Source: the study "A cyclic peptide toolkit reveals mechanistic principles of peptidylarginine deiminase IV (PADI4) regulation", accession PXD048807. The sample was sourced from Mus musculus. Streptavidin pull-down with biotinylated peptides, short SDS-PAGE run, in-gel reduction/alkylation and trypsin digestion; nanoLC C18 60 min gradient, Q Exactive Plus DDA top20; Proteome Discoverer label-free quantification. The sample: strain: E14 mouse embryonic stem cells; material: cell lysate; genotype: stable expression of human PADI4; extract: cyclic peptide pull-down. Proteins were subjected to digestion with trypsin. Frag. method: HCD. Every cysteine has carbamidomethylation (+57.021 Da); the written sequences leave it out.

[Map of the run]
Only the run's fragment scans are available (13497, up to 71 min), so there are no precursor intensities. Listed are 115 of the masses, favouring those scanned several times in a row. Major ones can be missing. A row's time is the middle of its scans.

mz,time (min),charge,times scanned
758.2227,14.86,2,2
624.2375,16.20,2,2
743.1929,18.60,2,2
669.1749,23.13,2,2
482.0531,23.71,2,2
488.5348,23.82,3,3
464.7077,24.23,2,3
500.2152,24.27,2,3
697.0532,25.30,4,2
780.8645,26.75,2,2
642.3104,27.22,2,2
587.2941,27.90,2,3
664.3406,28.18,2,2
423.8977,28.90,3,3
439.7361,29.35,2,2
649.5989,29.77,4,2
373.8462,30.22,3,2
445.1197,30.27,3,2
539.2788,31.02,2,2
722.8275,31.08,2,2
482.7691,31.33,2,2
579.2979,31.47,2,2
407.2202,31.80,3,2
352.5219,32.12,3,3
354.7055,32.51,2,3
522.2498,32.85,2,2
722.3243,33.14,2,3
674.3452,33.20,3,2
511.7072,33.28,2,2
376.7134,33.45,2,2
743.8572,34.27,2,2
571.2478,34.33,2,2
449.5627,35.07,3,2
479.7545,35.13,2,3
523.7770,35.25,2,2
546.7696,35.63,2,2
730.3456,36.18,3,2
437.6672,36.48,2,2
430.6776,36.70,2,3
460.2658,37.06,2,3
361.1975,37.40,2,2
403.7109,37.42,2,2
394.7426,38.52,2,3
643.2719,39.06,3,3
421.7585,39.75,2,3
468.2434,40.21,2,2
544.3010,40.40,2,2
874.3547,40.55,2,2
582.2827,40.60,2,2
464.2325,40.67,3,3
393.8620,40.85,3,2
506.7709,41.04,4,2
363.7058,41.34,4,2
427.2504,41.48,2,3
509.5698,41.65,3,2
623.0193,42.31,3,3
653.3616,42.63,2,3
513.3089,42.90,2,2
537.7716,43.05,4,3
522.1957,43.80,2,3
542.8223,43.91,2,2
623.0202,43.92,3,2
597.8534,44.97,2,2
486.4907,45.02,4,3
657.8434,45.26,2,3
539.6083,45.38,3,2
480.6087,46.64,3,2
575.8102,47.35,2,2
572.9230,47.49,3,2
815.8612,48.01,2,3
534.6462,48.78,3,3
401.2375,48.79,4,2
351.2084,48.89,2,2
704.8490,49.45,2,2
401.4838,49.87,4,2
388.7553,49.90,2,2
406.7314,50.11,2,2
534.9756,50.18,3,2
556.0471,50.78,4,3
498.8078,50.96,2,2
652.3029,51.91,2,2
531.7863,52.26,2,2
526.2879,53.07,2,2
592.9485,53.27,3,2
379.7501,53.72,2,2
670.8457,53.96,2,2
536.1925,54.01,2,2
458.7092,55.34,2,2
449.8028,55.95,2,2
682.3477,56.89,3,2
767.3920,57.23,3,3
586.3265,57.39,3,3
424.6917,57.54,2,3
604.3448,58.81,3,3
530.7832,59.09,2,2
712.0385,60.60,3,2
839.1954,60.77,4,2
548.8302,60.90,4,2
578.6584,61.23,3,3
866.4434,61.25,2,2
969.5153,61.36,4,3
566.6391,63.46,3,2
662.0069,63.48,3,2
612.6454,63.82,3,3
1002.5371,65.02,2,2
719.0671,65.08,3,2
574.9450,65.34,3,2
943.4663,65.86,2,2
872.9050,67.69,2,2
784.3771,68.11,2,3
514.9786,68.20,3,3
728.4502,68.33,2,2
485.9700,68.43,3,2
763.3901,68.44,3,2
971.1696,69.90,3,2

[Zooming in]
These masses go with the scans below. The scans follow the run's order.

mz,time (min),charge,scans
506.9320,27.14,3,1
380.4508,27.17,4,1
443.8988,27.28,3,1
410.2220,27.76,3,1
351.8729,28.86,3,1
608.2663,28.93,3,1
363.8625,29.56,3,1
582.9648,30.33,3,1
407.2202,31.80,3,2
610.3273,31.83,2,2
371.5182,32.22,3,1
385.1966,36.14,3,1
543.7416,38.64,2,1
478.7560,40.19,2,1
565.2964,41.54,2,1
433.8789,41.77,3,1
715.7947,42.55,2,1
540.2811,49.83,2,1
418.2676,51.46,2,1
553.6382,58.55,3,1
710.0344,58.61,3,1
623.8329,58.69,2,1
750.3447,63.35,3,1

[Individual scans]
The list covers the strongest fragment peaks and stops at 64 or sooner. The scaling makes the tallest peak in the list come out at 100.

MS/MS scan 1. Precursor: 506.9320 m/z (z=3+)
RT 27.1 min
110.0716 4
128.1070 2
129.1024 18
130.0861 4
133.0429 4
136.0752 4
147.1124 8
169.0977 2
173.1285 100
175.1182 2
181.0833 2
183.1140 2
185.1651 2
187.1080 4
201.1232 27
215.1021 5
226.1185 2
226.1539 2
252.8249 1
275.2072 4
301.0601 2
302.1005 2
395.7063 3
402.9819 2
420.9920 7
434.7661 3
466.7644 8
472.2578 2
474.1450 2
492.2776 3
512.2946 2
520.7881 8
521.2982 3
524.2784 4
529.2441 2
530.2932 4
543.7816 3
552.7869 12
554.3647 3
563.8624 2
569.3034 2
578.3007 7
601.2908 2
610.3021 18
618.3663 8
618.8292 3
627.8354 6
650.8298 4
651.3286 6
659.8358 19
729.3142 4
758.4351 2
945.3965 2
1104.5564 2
Peptide: SLVDGN(deam)GEKPVM(ox)KK (confidence 0.98)
Interpreted peaks: y1 at 147.1124; y2 at 275.2072; y5 at 618.3663; y8²⁺ at 466.7644; y9²⁺ at 524.2784; y10²⁺ at 552.7869; y11²⁺ at 610.3021; y12²⁺ at 659.8358; b2 at 201.1232; y1-H2O at 129.1024; y1-NH3 at 130.0861; y5-CH4SO at 554.3647; y8-CH4SO²⁺ at 434.7661; y9-CH4SO²⁺ at 492.2776; y10-CH4SO²⁺ at 520.7881; y10-H2O²⁺ at 543.7816; y11-CH4SO²⁺ at 578.3007; y11-H2O²⁺ at 601.2908; y12-CH4SO²⁺ at 627.8354; y12-H2O²⁺ at 650.8298; y12-NH3²⁺ at 651.3286; b2-H2O at 183.1140; a2 at 173.1285; internal VD-CO at 187.1080; internal VD at 215.1021; internal KP at 226.1539; internal KPVM(ox) at 472.2578

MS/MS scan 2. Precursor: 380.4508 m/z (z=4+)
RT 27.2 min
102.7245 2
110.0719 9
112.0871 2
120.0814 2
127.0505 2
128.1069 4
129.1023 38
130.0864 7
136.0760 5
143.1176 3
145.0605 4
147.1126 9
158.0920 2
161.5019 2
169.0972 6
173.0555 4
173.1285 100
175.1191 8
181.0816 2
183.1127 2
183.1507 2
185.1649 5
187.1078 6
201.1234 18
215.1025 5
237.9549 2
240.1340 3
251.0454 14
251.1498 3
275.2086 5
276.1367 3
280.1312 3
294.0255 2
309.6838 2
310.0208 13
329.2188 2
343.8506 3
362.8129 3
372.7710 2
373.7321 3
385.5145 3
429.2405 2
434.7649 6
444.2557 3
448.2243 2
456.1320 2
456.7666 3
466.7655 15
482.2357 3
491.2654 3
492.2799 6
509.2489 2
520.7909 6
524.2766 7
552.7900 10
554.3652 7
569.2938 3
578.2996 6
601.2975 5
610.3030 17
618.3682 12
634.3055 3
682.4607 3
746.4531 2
Same neutral mass as scan 1, at another charge and at about the same time. Recurring here: scan 1's b2, y1, y2, y5, y8²⁺, y9²⁺, y10²⁺ and y11²⁺.
Peptide: SLVDGN(deam)GEKPVM(ox)KK (confidence 0.98)
Interpreted peaks: y1 at 147.1126; y2 at 275.2086; y5 at 618.3682; y5²⁺ at 309.6838; y6 at 746.4531; y6²⁺ at 373.7321; y8²⁺ at 466.7655; y9²⁺ at 524.2766; y10²⁺ at 552.7900; y11²⁺ at 610.3030; b2 at 201.1234; y1-H2O at 129.1023; y1-NH3 at 130.0864; y5-CH4SO at 554.3652; y6-CH4SO at 682.4607; y8-CH4SO²⁺ at 434.7649; y9-CH4SO²⁺ at 492.2799; y10-CH4SO²⁺ at 520.7909; y11-CH4SO²⁺ at 578.2996; y11-H2O²⁺ at 601.2975; b2-H2O at 183.1127; a2 at 173.1285; internal DG-CO at 145.0605; internal DG at 173.0555; internal VD-CO at 187.1078; internal VD at 215.1025; internal M(ox)K at 276.1367

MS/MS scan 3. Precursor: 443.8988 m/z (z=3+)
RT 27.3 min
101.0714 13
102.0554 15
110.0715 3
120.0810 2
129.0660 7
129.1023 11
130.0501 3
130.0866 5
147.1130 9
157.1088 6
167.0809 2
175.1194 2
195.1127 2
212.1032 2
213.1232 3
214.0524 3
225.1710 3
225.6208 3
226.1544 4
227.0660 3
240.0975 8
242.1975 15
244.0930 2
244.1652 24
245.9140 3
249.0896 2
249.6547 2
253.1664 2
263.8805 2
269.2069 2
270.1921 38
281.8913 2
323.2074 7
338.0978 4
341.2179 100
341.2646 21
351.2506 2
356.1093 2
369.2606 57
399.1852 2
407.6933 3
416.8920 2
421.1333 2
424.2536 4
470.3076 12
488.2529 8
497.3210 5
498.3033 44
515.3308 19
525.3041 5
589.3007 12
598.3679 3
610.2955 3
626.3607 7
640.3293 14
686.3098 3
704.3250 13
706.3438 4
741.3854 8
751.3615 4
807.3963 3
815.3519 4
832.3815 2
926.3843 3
Peptide: RIVEQDTM(ox)PPK (confidence 0.99)
Interpreted peaks: y1 at 147.1130; y2 at 244.1652; y3 at 341.2179; y4 at 488.2529; y5 at 589.3007; y6 at 704.3250; y7 at 832.3815; b2 at 270.1921; b3 at 369.2606; b4 at 498.3033; b4²⁺ at 249.6547; b5 at 626.3607; b6 at 741.3854; y1-H2O at 129.1023; y1-NH3 at 130.0866; y2-H2O at 226.1544; y3-H2O at 323.2074; y4-CH4SO at 424.2536; y5-CH4SO at 525.3041; y6-CH4SO at 640.3293; y6-H2O at 686.3098; y7-NH3 at 815.3519; y7-H2O²⁺ at 407.6933; b2-NH3 at 253.1664; b3-H2O at 351.2506; a2 at 242.1975; a3 at 341.2646; a4 at 470.3076; a5 at 598.3679; internal PP at 195.1127; internal QD at 244.0930; internal TM(ox) at 249.0896; immonium Q at 101.0714; immonium E at 102.0554

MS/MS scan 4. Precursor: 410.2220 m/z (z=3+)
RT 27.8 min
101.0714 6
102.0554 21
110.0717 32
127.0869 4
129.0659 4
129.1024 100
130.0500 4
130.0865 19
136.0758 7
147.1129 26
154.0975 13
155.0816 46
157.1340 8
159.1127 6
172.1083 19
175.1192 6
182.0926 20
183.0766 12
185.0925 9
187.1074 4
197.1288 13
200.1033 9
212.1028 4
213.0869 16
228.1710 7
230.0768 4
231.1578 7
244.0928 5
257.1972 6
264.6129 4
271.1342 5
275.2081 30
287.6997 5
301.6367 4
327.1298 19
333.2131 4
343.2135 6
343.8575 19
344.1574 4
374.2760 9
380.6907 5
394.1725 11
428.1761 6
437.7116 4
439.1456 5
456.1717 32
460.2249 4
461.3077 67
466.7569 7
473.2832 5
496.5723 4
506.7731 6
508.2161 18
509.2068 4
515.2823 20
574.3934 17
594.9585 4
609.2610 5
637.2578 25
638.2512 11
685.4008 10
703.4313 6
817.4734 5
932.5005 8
Peptide: QAPDNEISVKK (confidence 0.99)
Interpreted peaks: y1 at 147.1129; y2 at 275.2081; y3 at 374.2760; y4 at 461.3077; y4²⁺ at 231.1578; y5 at 574.3934; y5²⁺ at 287.6997; y6 at 703.4313; y7 at 817.4734; y8 at 932.5005; y8²⁺ at 466.7569; y9²⁺ at 515.2823; y9³⁺ at 343.8575; b2 at 200.1033; y1-H2O at 129.1024; y1-NH3 at 130.0865; y2-H2O at 257.1972; y6-H2O²⁺ at 343.2135; y9-NH3²⁺ at 506.7731; b2-H2O at 182.0926; b2-NH3 at 183.0766; b4-H2O at 394.1725; b5-H2O at 508.2161; b6-H2O at 637.2578; a1 at 101.0714; a2 at 172.1083; internal SV-CO at 159.1127; internal PD-CO at 185.0925; internal SV at 187.1074; internal PD at 213.0869; internal VK at 228.1710; internal DN at 230.0768; internal NE at 244.0928; internal PDN at 327.1298; internal PDNE at 456.1717; immonium E at 102.0554

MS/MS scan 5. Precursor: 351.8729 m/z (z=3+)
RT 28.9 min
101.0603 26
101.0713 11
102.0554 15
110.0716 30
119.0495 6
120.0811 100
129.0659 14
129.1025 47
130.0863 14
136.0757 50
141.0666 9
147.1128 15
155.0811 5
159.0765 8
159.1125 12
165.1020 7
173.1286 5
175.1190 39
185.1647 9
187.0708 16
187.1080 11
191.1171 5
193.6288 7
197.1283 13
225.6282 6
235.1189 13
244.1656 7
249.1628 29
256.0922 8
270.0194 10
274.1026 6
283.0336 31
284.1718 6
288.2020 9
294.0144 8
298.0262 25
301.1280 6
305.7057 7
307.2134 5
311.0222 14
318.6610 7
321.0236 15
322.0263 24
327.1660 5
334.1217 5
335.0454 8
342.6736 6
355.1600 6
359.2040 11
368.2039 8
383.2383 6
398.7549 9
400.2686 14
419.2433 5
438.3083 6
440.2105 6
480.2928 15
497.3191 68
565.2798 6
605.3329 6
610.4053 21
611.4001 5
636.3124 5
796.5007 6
Peptide: AGESVLPPKR (confidence 0.99)
Interpreted peaks: y1 at 175.1190; y3 at 400.2686; y4 at 497.3191; y4²⁺ at 249.1628; y5 at 610.4053; y5²⁺ at 305.7057; y7 at 796.5007; y7²⁺ at 398.7549; b2 at 129.0659; y3-NH3 at 383.2383; y4-NH3 at 480.2928; a2 at 101.0713; internal GES-H2O at 256.0922; internal GES at 274.1026; immonium E at 102.0554

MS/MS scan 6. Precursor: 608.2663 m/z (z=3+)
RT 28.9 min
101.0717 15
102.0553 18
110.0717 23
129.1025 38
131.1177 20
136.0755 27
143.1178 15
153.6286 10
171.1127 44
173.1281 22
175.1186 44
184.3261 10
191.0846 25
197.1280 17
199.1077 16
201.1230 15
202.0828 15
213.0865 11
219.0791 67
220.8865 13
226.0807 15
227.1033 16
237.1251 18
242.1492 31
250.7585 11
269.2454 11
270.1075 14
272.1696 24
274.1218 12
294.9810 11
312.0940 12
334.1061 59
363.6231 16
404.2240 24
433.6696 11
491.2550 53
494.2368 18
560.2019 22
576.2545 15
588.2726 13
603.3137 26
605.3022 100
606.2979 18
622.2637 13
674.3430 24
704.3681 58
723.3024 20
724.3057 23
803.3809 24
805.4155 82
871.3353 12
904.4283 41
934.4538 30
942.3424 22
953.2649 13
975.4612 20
Peptide: M(ox)ADPESNQETVNSSAAR (confidence 0.99)
Interpreted peaks: y1 at 175.1186; y4 at 404.2240; y5 at 491.2550; y6 at 605.3022; y7 at 704.3681; y8 at 805.4155; y9 at 934.4538; b2 at 219.0791; b3 at 334.1061; b5 at 560.2019; y5-H2O²⁺ at 237.1251; y6-NH3 at 588.2726; b3-CH4SO at 270.1075; a2 at 191.0846; internal TV-CO at 173.1281; internal PE-CO at 199.1077; internal TV at 201.1230; internal SN at 202.0828; internal DP at 213.0865; internal PE at 227.1033; immonium Q at 101.0717; immonium E at 102.0553

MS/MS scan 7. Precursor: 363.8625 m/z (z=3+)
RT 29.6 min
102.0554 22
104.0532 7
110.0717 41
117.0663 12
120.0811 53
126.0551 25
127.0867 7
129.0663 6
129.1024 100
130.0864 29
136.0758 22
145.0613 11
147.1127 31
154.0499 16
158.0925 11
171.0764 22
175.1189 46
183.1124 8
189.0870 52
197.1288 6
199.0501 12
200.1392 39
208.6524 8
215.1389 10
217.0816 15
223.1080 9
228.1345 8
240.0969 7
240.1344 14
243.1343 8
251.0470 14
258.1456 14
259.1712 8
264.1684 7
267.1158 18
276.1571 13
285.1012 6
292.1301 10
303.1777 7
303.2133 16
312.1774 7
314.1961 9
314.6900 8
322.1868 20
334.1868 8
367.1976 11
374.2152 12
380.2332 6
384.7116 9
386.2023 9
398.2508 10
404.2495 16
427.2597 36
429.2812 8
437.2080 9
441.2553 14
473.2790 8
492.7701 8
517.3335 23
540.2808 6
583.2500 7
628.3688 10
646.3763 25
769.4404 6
Peptide: SENLELKEK (confidence 0.90)
Interpreted peaks: y1 at 147.1127; y2 at 276.1571; y3 at 404.2495; y4 at 517.3335; y4²⁺ at 259.1712; y5 at 646.3763; y6²⁺ at 380.2332; b2 at 217.0816; y1-H2O at 129.1024; y1-NH3 at 130.0864; y2-H2O at 258.1456; y5-H2O at 628.3688; y5-H2O²⁺ at 314.6900; y8-H2O²⁺ at 492.7701; a2 at 189.0870; immonium E at 102.0554

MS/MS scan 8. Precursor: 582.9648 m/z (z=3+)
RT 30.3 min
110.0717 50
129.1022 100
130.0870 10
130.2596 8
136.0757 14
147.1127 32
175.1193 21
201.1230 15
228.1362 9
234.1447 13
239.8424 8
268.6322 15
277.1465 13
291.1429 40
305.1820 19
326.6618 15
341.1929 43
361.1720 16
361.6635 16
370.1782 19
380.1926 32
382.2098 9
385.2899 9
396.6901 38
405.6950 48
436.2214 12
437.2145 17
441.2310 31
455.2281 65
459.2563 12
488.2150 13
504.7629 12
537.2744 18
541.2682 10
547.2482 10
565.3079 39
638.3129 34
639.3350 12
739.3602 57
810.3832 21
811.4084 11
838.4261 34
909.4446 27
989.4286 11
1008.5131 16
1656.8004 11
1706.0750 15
Peptide: KSNNHASAVVTTTMASK (confidence 0.99)
Interpreted peaks: y1 at 147.1127; y2 at 234.1447; y3 at 305.1820; y4 at 436.2214; y5 at 537.2744; y6 at 638.3129; y8 at 838.4261; b5²⁺ at 291.1429; b6²⁺ at 326.6618; b7 at 739.3602; b7²⁺ at 370.1782; b8 at 810.3832; b8²⁺ at 405.6950; b9 at 909.4446; b9²⁺ at 455.2281; b10 at 1008.5131; b10²⁺ at 504.7629; y1-H2O at 129.1022; y1-NH3 at 130.0870; b7-H2O²⁺ at 361.1720; b7-NH3²⁺ at 361.6635; b8-H2O²⁺ at 396.6901; internal VT at 201.1230; immonium H at 110.0717

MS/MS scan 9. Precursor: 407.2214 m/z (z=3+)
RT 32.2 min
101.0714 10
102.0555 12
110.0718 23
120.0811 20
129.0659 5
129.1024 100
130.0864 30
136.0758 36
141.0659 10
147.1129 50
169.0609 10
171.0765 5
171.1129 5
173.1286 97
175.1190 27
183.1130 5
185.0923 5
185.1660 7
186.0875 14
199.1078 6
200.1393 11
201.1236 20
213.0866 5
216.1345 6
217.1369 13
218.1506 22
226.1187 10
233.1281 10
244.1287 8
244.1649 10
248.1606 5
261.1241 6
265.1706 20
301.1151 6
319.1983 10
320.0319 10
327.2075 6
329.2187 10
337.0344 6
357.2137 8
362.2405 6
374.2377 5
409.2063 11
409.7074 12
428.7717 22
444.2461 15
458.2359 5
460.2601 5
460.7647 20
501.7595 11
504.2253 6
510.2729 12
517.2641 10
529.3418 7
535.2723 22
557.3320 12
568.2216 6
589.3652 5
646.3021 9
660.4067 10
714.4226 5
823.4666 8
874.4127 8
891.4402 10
Peptide: SLKDLQESTAK (confidence 0.99)
Interpreted peaks: y1 at 147.1129; y2 at 218.1506; y3 at 319.1983; y5 at 535.2723; y8 at 891.4402; y9²⁺ at 510.2729; b2 at 201.1236; b3 at 329.2187; b4 at 444.2461; b5 at 557.3320; b9²⁺ at 501.7595; y1-H2O at 129.1024; y1-NH3 at 130.0864; y2-H2O at 200.1393; y5-H2O at 517.2641; y6-NH3 at 646.3021; y8-NH3 at 874.4127; b2-H2O at 183.1130; a2 at 173.1286; internal LKD at 357.2137; immonium Q at 101.0714; immonium E at 102.0555

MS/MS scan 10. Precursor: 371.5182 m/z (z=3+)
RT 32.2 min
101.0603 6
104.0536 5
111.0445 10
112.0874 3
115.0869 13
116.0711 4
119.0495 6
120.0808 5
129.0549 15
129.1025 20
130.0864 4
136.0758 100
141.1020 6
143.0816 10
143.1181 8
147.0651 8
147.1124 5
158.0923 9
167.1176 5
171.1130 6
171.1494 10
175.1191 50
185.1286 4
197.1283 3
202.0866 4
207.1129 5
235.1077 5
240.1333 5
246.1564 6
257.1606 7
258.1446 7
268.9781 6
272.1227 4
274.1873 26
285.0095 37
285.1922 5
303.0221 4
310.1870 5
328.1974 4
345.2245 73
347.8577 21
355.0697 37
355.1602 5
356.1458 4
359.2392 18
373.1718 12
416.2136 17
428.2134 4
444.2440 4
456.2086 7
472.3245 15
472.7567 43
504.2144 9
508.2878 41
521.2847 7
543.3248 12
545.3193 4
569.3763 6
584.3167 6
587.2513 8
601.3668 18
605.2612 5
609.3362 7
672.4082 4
Peptide: KEDMTYAVR (confidence 0.99)
Interpreted peaks: y1 at 175.1191; y2 at 274.1873; y3 at 345.2245; y4 at 508.2878; y5 at 609.3362; b2 at 258.1446; b3 at 373.1718; b4 at 504.2144; b5 at 605.2612; y1-NH3 at 158.0923; y2-NH3 at 257.1606; y3-NH3 at 328.1974; b2-H2O at 240.1333; b3-H2O at 355.1602; b3-NH3 at 356.1458; b5-H2O at 587.2513; internal AV-CO at 143.1181; internal AV at 171.1130; internal YA-CO at 207.1129; internal YA at 235.1077; immonium M at 104.0536; immonium R-NH3 at 112.0874; immonium Y at 136.0758

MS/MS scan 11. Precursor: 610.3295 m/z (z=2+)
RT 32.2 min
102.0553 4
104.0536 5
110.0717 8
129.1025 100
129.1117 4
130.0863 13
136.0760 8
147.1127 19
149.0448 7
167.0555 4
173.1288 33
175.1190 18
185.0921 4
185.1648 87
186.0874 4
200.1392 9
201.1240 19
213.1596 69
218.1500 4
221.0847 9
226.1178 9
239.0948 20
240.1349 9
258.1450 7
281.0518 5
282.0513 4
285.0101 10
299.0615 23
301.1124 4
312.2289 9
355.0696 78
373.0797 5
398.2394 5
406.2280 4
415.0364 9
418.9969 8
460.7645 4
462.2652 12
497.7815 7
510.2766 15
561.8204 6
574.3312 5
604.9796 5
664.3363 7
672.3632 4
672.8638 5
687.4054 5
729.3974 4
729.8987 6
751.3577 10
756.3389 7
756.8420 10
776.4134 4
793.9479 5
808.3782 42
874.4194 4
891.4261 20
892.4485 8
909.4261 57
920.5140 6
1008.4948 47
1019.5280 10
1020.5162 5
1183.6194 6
The same neutral mass as scan 9, in a different charge state and at about the same time. The peaks in common include that scan's b2, y1, y2, y8 and y9²⁺.
Peptide: SLKDLQESTAK (confidence 0.99)
Interpreted peaks: y1 at 147.1127; y2 at 218.1500; y4 at 406.2280; y7 at 776.4134; y8 at 891.4261; y9 at 1019.5280; y9²⁺ at 510.2766; b2 at 201.1240; y1-H2O at 129.1025; y1-NH3 at 130.0863; y2-H2O at 200.1392; y8-NH3 at 874.4194; a2 at 173.1288; immonium E at 102.0553

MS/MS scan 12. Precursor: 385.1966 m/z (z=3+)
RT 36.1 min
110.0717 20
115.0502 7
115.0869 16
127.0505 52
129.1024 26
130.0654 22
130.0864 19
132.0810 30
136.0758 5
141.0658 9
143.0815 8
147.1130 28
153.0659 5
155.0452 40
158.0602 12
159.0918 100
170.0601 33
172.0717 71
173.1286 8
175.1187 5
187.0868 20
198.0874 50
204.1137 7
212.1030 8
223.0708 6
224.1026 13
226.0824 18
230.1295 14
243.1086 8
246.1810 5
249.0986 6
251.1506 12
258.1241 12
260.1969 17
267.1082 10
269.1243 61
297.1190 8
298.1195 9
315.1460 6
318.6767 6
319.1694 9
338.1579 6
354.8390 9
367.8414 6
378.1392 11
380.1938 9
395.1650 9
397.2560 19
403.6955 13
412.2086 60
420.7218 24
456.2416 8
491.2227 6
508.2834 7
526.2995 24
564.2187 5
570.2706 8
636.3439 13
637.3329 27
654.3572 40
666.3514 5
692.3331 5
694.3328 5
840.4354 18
Peptide: GNAAWQEHLK (confidence 0.99)
Interpreted peaks: y1 at 147.1130; y2 at 260.1969; y3 at 397.2560; y4 at 526.2995; y5 at 654.3572; y6 at 840.4354; y6²⁺ at 420.7218; y7²⁺ at 456.2416; b2 at 172.0717; b3 at 243.1086; y1-H2O at 129.1024; y1-NH3 at 130.0864; y4-H2O at 508.2834; y5-H2O at 636.3439; y5-NH3 at 637.3329; y5-H2O²⁺ at 318.6767; y5-NH3²⁺ at 319.1694; y6-NH3²⁺ at 412.2086; b2-NH3 at 155.0452; b3-NH3 at 226.0824; b4-NH3 at 297.1190; internal AA-CO at 115.0869; internal AA at 143.0815; internal AW-CO at 230.1295; internal EH-H2O at 249.0986; internal HL at 251.1506; internal AW at 258.1241; internal EH at 267.1082; internal WQ at 315.1460; internal EHL at 380.1938; internal QEH at 395.1650; immonium H at 110.0717; immonium W at 159.0918

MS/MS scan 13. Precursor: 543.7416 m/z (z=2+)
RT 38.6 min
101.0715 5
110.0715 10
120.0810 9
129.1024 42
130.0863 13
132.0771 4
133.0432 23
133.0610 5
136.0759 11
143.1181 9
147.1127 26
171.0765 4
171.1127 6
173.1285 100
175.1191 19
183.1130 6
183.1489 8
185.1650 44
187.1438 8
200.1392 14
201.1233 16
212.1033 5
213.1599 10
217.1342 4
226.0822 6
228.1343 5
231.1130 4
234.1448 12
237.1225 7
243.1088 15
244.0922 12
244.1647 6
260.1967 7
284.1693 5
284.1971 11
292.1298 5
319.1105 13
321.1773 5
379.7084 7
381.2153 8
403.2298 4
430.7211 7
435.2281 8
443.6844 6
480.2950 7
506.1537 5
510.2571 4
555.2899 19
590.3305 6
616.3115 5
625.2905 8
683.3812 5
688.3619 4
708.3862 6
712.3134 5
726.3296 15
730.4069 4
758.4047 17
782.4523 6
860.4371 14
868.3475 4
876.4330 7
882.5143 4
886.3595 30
Peptide: SLCTDEFSK (confidence 0.99)
Interpreted peaks: y1 at 147.1127; y2 at 234.1448; y3 at 381.2153; y4 at 510.2571; y6 at 726.3296; y7 at 886.3595; y7²⁺ at 443.6844; b2 at 201.1233; y1-H2O at 129.1024; y1-NH3 at 130.0863; y7-H2O at 868.3475; b2-H2O at 183.1130; a2 at 173.1285; internal CTDE at 506.1537; immonium F at 120.0810; immonium C(cam) at 133.0432

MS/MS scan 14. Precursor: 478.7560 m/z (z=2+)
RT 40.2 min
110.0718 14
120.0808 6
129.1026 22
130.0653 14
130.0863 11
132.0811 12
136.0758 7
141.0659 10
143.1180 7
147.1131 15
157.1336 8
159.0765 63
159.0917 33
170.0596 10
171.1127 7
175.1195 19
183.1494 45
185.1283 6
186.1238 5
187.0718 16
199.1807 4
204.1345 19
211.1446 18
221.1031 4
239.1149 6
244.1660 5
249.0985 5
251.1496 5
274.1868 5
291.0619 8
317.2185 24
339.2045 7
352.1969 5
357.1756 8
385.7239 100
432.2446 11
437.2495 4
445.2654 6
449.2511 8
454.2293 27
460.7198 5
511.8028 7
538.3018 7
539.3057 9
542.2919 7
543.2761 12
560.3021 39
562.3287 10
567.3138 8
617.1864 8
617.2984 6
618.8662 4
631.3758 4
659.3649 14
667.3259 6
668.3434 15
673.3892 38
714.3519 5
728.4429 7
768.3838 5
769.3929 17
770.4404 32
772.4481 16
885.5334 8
Peptide: DAPLQDIGK (confidence 0.99)
Interpreted peaks: y1 at 147.1131; y2 at 204.1345; y3 at 317.2185; y4 at 432.2446; y5 at 560.3021; y6 at 673.3892; y7 at 770.4404; y7²⁺ at 385.7239; b2 at 187.0718; y1-H2O at 129.1026; y1-NH3 at 130.0863; y2-H2O at 186.1238; y5-H2O at 542.2919; y5-NH3 at 543.2761; a2 at 159.0765; internal IG-CO at 143.1180; internal IG at 171.1127; internal PL-CO at 183.1494; internal PL at 211.1446; internal PLQ at 339.2045; internal LQD at 357.1756; internal PLQD at 454.2293; internal PLQDI at 567.3138

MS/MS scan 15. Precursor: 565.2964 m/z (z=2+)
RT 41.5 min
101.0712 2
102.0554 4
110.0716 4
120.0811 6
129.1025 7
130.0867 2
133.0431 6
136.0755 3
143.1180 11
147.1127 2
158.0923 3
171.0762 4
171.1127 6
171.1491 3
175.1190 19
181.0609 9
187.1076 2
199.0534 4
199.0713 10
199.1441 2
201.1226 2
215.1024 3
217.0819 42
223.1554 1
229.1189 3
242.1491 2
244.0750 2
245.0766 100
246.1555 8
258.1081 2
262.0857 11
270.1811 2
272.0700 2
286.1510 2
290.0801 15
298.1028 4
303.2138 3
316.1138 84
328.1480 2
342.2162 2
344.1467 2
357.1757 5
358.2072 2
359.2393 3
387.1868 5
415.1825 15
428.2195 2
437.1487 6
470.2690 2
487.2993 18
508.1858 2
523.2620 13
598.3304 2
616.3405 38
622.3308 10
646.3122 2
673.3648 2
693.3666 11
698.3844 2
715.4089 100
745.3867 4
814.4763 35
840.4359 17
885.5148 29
Peptide: DEAVVEQIAR (confidence 0.99)
Interpreted peaks: y1 at 175.1190; y2 at 246.1555; y3 at 359.2393; y4 at 487.2993; y5 at 616.3405; y6 at 715.4089; y6²⁺ at 358.2072; y7 at 814.4763; y8 at 885.5148; b2 at 245.0766; b3 at 316.1138; b4 at 415.1825; y1-NH3 at 158.0923; y3-NH3 at 342.2162; y4-NH3 at 470.2690; y5-H2O at 598.3304; y6-NH3 at 698.3844; b3-H2O at 298.1028; a2 at 217.0819; a4 at 387.1868; internal AV-CO at 143.1180; internal AV at 171.1127; internal VV-CO at 171.1491; internal VV at 199.1441; internal VE-CO at 201.1226; internal VE at 229.1189; internal QI at 242.1491; internal EQ at 258.1081; internal AVV at 270.1811; internal VEQ at 357.1757; immonium Q at 101.0712; immonium E at 102.0554

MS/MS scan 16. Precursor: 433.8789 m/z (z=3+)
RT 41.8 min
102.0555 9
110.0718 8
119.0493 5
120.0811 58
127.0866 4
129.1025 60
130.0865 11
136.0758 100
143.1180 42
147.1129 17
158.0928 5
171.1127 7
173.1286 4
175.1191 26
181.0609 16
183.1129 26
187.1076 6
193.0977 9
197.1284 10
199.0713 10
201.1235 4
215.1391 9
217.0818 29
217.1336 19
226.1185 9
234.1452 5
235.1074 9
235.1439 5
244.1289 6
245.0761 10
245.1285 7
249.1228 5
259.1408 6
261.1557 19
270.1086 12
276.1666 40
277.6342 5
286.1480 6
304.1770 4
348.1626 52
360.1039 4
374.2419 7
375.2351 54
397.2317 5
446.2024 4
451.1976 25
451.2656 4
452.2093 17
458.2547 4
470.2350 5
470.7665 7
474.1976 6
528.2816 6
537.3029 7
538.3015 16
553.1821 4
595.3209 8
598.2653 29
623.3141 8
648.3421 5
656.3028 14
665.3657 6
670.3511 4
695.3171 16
Peptide: DEDFKQYINK (confidence 0.99)
Interpreted peaks: y1 at 147.1129; y2 at 261.1557; y3 at 374.2419; y4 at 537.3029; y5 at 665.3657; y6²⁺ at 397.2317; y7²⁺ at 470.7665; y8²⁺ at 528.2816; b2 at 245.0761; b3 at 360.1039; y1-H2O at 129.1025; y1-NH3 at 130.0865; y2-NH3 at 244.1289; a2 at 217.0818; immonium E at 102.0555; immonium F at 120.0811; immonium Y at 136.0758

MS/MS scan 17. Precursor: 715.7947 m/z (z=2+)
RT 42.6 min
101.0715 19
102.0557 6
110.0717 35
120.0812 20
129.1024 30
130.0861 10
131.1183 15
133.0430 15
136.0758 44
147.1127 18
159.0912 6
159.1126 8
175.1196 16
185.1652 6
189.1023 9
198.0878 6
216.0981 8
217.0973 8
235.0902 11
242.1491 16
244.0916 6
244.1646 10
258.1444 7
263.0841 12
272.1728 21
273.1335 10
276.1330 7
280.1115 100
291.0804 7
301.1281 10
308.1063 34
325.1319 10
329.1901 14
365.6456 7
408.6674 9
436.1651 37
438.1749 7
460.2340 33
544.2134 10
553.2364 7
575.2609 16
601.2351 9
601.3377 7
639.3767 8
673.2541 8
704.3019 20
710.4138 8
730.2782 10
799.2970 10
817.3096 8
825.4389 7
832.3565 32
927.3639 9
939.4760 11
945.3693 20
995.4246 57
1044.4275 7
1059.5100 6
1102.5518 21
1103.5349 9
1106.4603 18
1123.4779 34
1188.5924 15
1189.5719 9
Peptide: CFQYQEDMGPR (confidence 0.99)
Interpreted peaks: y1 at 175.1196; y2 at 272.1728; y3 at 329.1901; y4 at 460.2340; y5 at 575.2609; y6 at 704.3019; y7 at 832.3565; y8 at 995.4246; y9 at 1123.4779; b2 at 308.1063; b3 at 436.1651; y9-NH3 at 1106.4603; y9-H2O²⁺ at 553.2364; a1 at 133.0430; a2 at 280.1115; internal FQ at 276.1330; immonium Q at 101.0715; immonium E at 102.0557; immonium F at 120.0812; immonium Y at 136.0758

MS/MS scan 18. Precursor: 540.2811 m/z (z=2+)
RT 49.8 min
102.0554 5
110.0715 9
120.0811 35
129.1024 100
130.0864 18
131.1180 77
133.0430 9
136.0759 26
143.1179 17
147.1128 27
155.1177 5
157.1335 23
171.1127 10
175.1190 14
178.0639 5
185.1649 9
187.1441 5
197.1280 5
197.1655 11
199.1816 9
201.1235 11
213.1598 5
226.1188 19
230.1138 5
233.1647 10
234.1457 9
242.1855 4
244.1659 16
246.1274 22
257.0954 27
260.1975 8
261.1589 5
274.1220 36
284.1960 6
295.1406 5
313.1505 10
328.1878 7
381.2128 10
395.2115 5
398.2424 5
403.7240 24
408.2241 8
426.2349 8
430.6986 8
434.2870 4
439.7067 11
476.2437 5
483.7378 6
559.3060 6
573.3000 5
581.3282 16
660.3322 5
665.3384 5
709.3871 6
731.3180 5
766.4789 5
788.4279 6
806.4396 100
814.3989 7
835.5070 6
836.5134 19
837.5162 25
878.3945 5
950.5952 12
Peptide: LCPQSLFSK (confidence 0.99)
Interpreted peaks: y1 at 147.1128; y2 at 234.1457; y3 at 381.2128; y5 at 581.3282; y6 at 709.3871; y7 at 806.4396; y7²⁺ at 403.7240; y8²⁺ at 483.7378; b2 at 274.1220; y1-H2O at 129.1024; y1-NH3 at 130.0864; y7-H2O at 788.4279; y7-NH3²⁺ at 395.2115; a2 at 246.1274; internal PQS-H2O at 295.1406; internal PQS at 313.1505; internal PQSL at 426.2349; internal PQSLF at 573.3000; internal PQSLFS at 660.3322; immonium F at 120.0811; immonium C(cam) at 133.0430

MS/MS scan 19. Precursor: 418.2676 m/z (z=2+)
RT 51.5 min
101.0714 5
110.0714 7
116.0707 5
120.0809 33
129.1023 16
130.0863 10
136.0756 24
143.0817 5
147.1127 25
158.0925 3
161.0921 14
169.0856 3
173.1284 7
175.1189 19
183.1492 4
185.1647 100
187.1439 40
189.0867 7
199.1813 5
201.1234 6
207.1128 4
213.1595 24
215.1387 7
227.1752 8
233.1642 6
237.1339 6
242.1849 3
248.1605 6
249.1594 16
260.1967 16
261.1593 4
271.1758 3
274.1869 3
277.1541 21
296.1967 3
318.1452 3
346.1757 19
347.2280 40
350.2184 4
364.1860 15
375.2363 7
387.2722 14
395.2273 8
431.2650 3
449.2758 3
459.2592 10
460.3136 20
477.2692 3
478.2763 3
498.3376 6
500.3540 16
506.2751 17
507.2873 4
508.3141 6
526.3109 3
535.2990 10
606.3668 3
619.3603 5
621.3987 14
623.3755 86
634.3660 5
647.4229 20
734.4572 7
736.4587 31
Peptide: VLYLSLK (confidence 0.99)
Interpreted peaks: y1 at 147.1127; y2 at 260.1967; y3 at 347.2280; y4 at 460.3136; y5 at 623.3755; y6 at 736.4587; b2 at 213.1595; y1-H2O at 129.1023; y1-NH3 at 130.0863; y2-H2O at 242.1849; a2 at 185.1647; internal LS-CO at 173.1284; internal LS at 201.1234; internal LY-CO at 249.1594; internal LY at 277.1541; internal YLS-H2O at 346.1757; internal YLS at 364.1860; internal LYLS at 477.2692; immonium Y at 136.0756
Further peaks fit a co-eluting peptide: VHIGQVIMSIR, 3+, precursor 418.24. Ions: y1 at 175.1189; b2 at 237.1339; b3 at 350.2184; y3 at 375.2363; y4 at 506.2751; b5 at 535.2990; y5 at 619.3603; b6 at 634.3660

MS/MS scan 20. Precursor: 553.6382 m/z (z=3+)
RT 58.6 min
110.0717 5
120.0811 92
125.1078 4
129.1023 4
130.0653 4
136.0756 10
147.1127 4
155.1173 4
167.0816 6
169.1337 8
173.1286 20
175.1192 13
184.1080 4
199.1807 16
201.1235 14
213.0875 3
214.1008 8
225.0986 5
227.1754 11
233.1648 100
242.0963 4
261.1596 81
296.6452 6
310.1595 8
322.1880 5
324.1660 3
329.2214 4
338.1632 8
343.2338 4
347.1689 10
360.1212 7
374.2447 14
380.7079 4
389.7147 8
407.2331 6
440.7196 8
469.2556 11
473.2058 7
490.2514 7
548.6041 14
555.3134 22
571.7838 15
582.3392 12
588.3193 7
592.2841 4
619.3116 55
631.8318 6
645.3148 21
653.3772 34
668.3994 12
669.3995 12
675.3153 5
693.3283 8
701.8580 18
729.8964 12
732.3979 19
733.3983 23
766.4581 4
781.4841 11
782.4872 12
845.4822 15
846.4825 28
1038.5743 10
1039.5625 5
Peptide: LSPVSHGNTIALFFR (confidence 0.99)
Interpreted peaks: y1 at 175.1192; y2 at 322.1880; y3 at 469.2556; y4 at 582.3392; y5 at 653.3772; y6 at 766.4581; y9 at 1038.5743; y10²⁺ at 588.3193; y11²⁺ at 631.8318; y13²⁺ at 729.8964; b2 at 201.1235; a2 at 173.1286; internal VSH at 324.1660; internal PVSHGN at 592.2841; immonium H at 110.0717; immonium F at 120.0811

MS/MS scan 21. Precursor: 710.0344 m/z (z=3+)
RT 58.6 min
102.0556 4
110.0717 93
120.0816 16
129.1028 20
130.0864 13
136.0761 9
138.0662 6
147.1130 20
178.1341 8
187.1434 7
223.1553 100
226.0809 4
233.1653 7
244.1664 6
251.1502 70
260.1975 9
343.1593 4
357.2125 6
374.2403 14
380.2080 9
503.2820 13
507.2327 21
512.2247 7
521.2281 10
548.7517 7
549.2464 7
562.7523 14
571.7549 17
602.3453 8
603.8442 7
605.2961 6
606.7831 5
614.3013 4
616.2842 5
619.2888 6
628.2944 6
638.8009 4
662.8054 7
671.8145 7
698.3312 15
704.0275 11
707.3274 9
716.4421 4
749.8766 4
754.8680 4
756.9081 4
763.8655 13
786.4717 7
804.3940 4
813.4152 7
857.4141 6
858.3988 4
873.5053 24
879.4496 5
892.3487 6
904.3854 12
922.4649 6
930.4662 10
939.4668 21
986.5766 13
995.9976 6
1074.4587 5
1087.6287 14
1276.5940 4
Peptide: HIFW(diox)GSGSHTLSALVENLK (confidence 0.90)
Interpreted peaks: y1 at 147.1130; y2 at 260.1975; y3 at 374.2403; y4 at 503.2820; y5 at 602.3453; y7 at 786.4717; y8 at 873.5053; y9 at 986.5766; y10 at 1087.6287; y15²⁺ at 756.9081; y17²⁺ at 939.4668; y18²⁺ at 995.9976; b2 at 251.1502; b4 at 616.2842; b8 at 904.3854; b9²⁺ at 521.2281; b10²⁺ at 571.7549; b11²⁺ at 628.2944; b12²⁺ at 671.8145; b13²⁺ at 707.3274; b14²⁺ at 763.8655; b15²⁺ at 813.4152; y1-H2O at 129.1028; y1-NH3 at 130.0864; y3-NH3 at 357.2125; y11-H2O²⁺ at 603.8442; y16-NH3²⁺ at 857.4141; y17-H2O²⁺ at 930.4662; b3-H2O at 380.2080; b9-H2O²⁺ at 512.2247; b10-H2O²⁺ at 562.7523; b11-H2O²⁺ at 619.2888; b12-H2O²⁺ at 662.8054; b13-H2O²⁺ at 698.3312; b14-H2O²⁺ at 754.8680; b15-H2O²⁺ at 804.3940; a2 at 223.1553; prec-H2O³⁺ at 704.0275; internal VEN at 343.1593; immonium E at 102.0556; immonium H at 110.0717; immonium F at 120.0816

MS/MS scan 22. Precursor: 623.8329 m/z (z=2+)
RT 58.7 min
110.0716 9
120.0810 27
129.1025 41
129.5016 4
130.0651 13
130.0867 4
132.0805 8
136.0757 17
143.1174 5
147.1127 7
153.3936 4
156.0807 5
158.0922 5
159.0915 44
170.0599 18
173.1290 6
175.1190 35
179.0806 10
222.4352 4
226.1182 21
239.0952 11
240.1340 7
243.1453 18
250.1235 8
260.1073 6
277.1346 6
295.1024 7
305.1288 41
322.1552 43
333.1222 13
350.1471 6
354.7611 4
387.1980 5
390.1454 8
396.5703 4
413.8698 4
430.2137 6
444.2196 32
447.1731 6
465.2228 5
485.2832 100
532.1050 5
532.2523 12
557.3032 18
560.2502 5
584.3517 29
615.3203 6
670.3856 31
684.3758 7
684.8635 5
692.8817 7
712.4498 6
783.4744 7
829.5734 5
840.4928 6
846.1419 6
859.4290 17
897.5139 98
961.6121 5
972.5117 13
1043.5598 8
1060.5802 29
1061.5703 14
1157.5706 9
Peptide: WYGGILLGPDR (confidence 0.99)
Interpreted peaks: y1 at 175.1190; y3 at 387.1980; y4 at 444.2196; y5 at 557.3032; y6 at 670.3856; y7 at 783.4744; y8 at 840.4928; y9 at 897.5139; y10 at 1060.5802; b2 at 350.1471; y1-NH3 at 158.0922; y10-NH3 at 1043.5598; a2 at 322.1552; prec-NH3²⁺ at 615.3203; immonium Y at 136.0757; immonium W at 159.0915

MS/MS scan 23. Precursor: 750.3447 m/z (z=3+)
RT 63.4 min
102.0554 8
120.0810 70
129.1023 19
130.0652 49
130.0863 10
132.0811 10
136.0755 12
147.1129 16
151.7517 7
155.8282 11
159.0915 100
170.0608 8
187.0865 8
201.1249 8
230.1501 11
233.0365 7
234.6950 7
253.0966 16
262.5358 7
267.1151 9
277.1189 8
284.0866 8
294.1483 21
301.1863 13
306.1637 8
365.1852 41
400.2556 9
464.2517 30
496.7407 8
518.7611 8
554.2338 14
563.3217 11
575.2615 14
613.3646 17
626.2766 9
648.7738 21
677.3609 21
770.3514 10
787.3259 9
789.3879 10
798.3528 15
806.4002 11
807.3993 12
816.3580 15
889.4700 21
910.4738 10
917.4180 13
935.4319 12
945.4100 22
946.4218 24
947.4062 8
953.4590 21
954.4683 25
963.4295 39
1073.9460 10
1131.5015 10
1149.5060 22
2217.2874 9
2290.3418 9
Peptide: EGDNRPFFWM(ox)FENVVAM(ox)K (confidence 0.99)
Interpreted peaks: y1 at 147.1129; y2 at 294.1483; y3 at 365.1852; y4 at 464.2517; y5 at 563.3217; y6 at 677.3609; y7 at 806.4002; y8 at 953.4590; b7 at 816.3580; b8 at 963.4295; b9 at 1149.5060; b9²⁺ at 575.2615; b10²⁺ at 648.7738; y1-H2O at 129.1023; y1-NH3 at 130.0863; y2-CH4SO at 230.1501; y2-NH3 at 277.1189; y3-CH4SO at 301.1863; y4-CH4SO at 400.2556; y6-CH4SO at 613.3646; y7-NH3 at 789.3879; y8-CH4SO at 889.4700; b3-H2O at 284.0866; b5-H2O at 554.2338; b7-H2O at 798.3528; b8-H2O at 945.4100; b8-NH3 at 946.4218; b9-H2O at 1131.5015; a1 at 102.0554; a8 at 935.4319; immonium F at 120.0810; immonium W at 159.0915; y8 isotope at 954.4683

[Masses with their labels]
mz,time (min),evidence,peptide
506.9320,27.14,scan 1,SLVDGN(deam)GEKPVM(ox)KK
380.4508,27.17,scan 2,SLVDGN(deam)GEKPVM(ox)KK
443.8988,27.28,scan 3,RIVEQDTM(ox)PPK
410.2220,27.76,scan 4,QAPDNEISVKK
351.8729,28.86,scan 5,AGESVLPPKR
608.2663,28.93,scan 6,M(ox)ADPESNQETVNSSAAR
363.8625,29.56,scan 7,SENLELKEK
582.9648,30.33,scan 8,KSNNHASAVVTTTMASK
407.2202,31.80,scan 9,SLKDLQESTAK
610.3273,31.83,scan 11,SLKDLQESTAK
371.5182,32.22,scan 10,KEDMTYAVR
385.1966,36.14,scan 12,GNAAWQEHLK
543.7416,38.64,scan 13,SLCTDEFSK
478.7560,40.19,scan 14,DAPLQDIGK
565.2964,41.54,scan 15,DEAVVEQIAR
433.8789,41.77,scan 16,DEDFKQYINK
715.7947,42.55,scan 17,CFQYQEDMGPR
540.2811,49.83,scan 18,LCPQSLFSK
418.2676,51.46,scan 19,VLYLSLK
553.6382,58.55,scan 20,LSPVSHGNTIALFFR
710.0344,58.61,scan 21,HIFW(diox)GSGSHTLSALVENLK
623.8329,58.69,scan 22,WYGGILLGPDR
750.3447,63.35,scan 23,EGDNRPFFWM(ox)FENVVAM(ox)K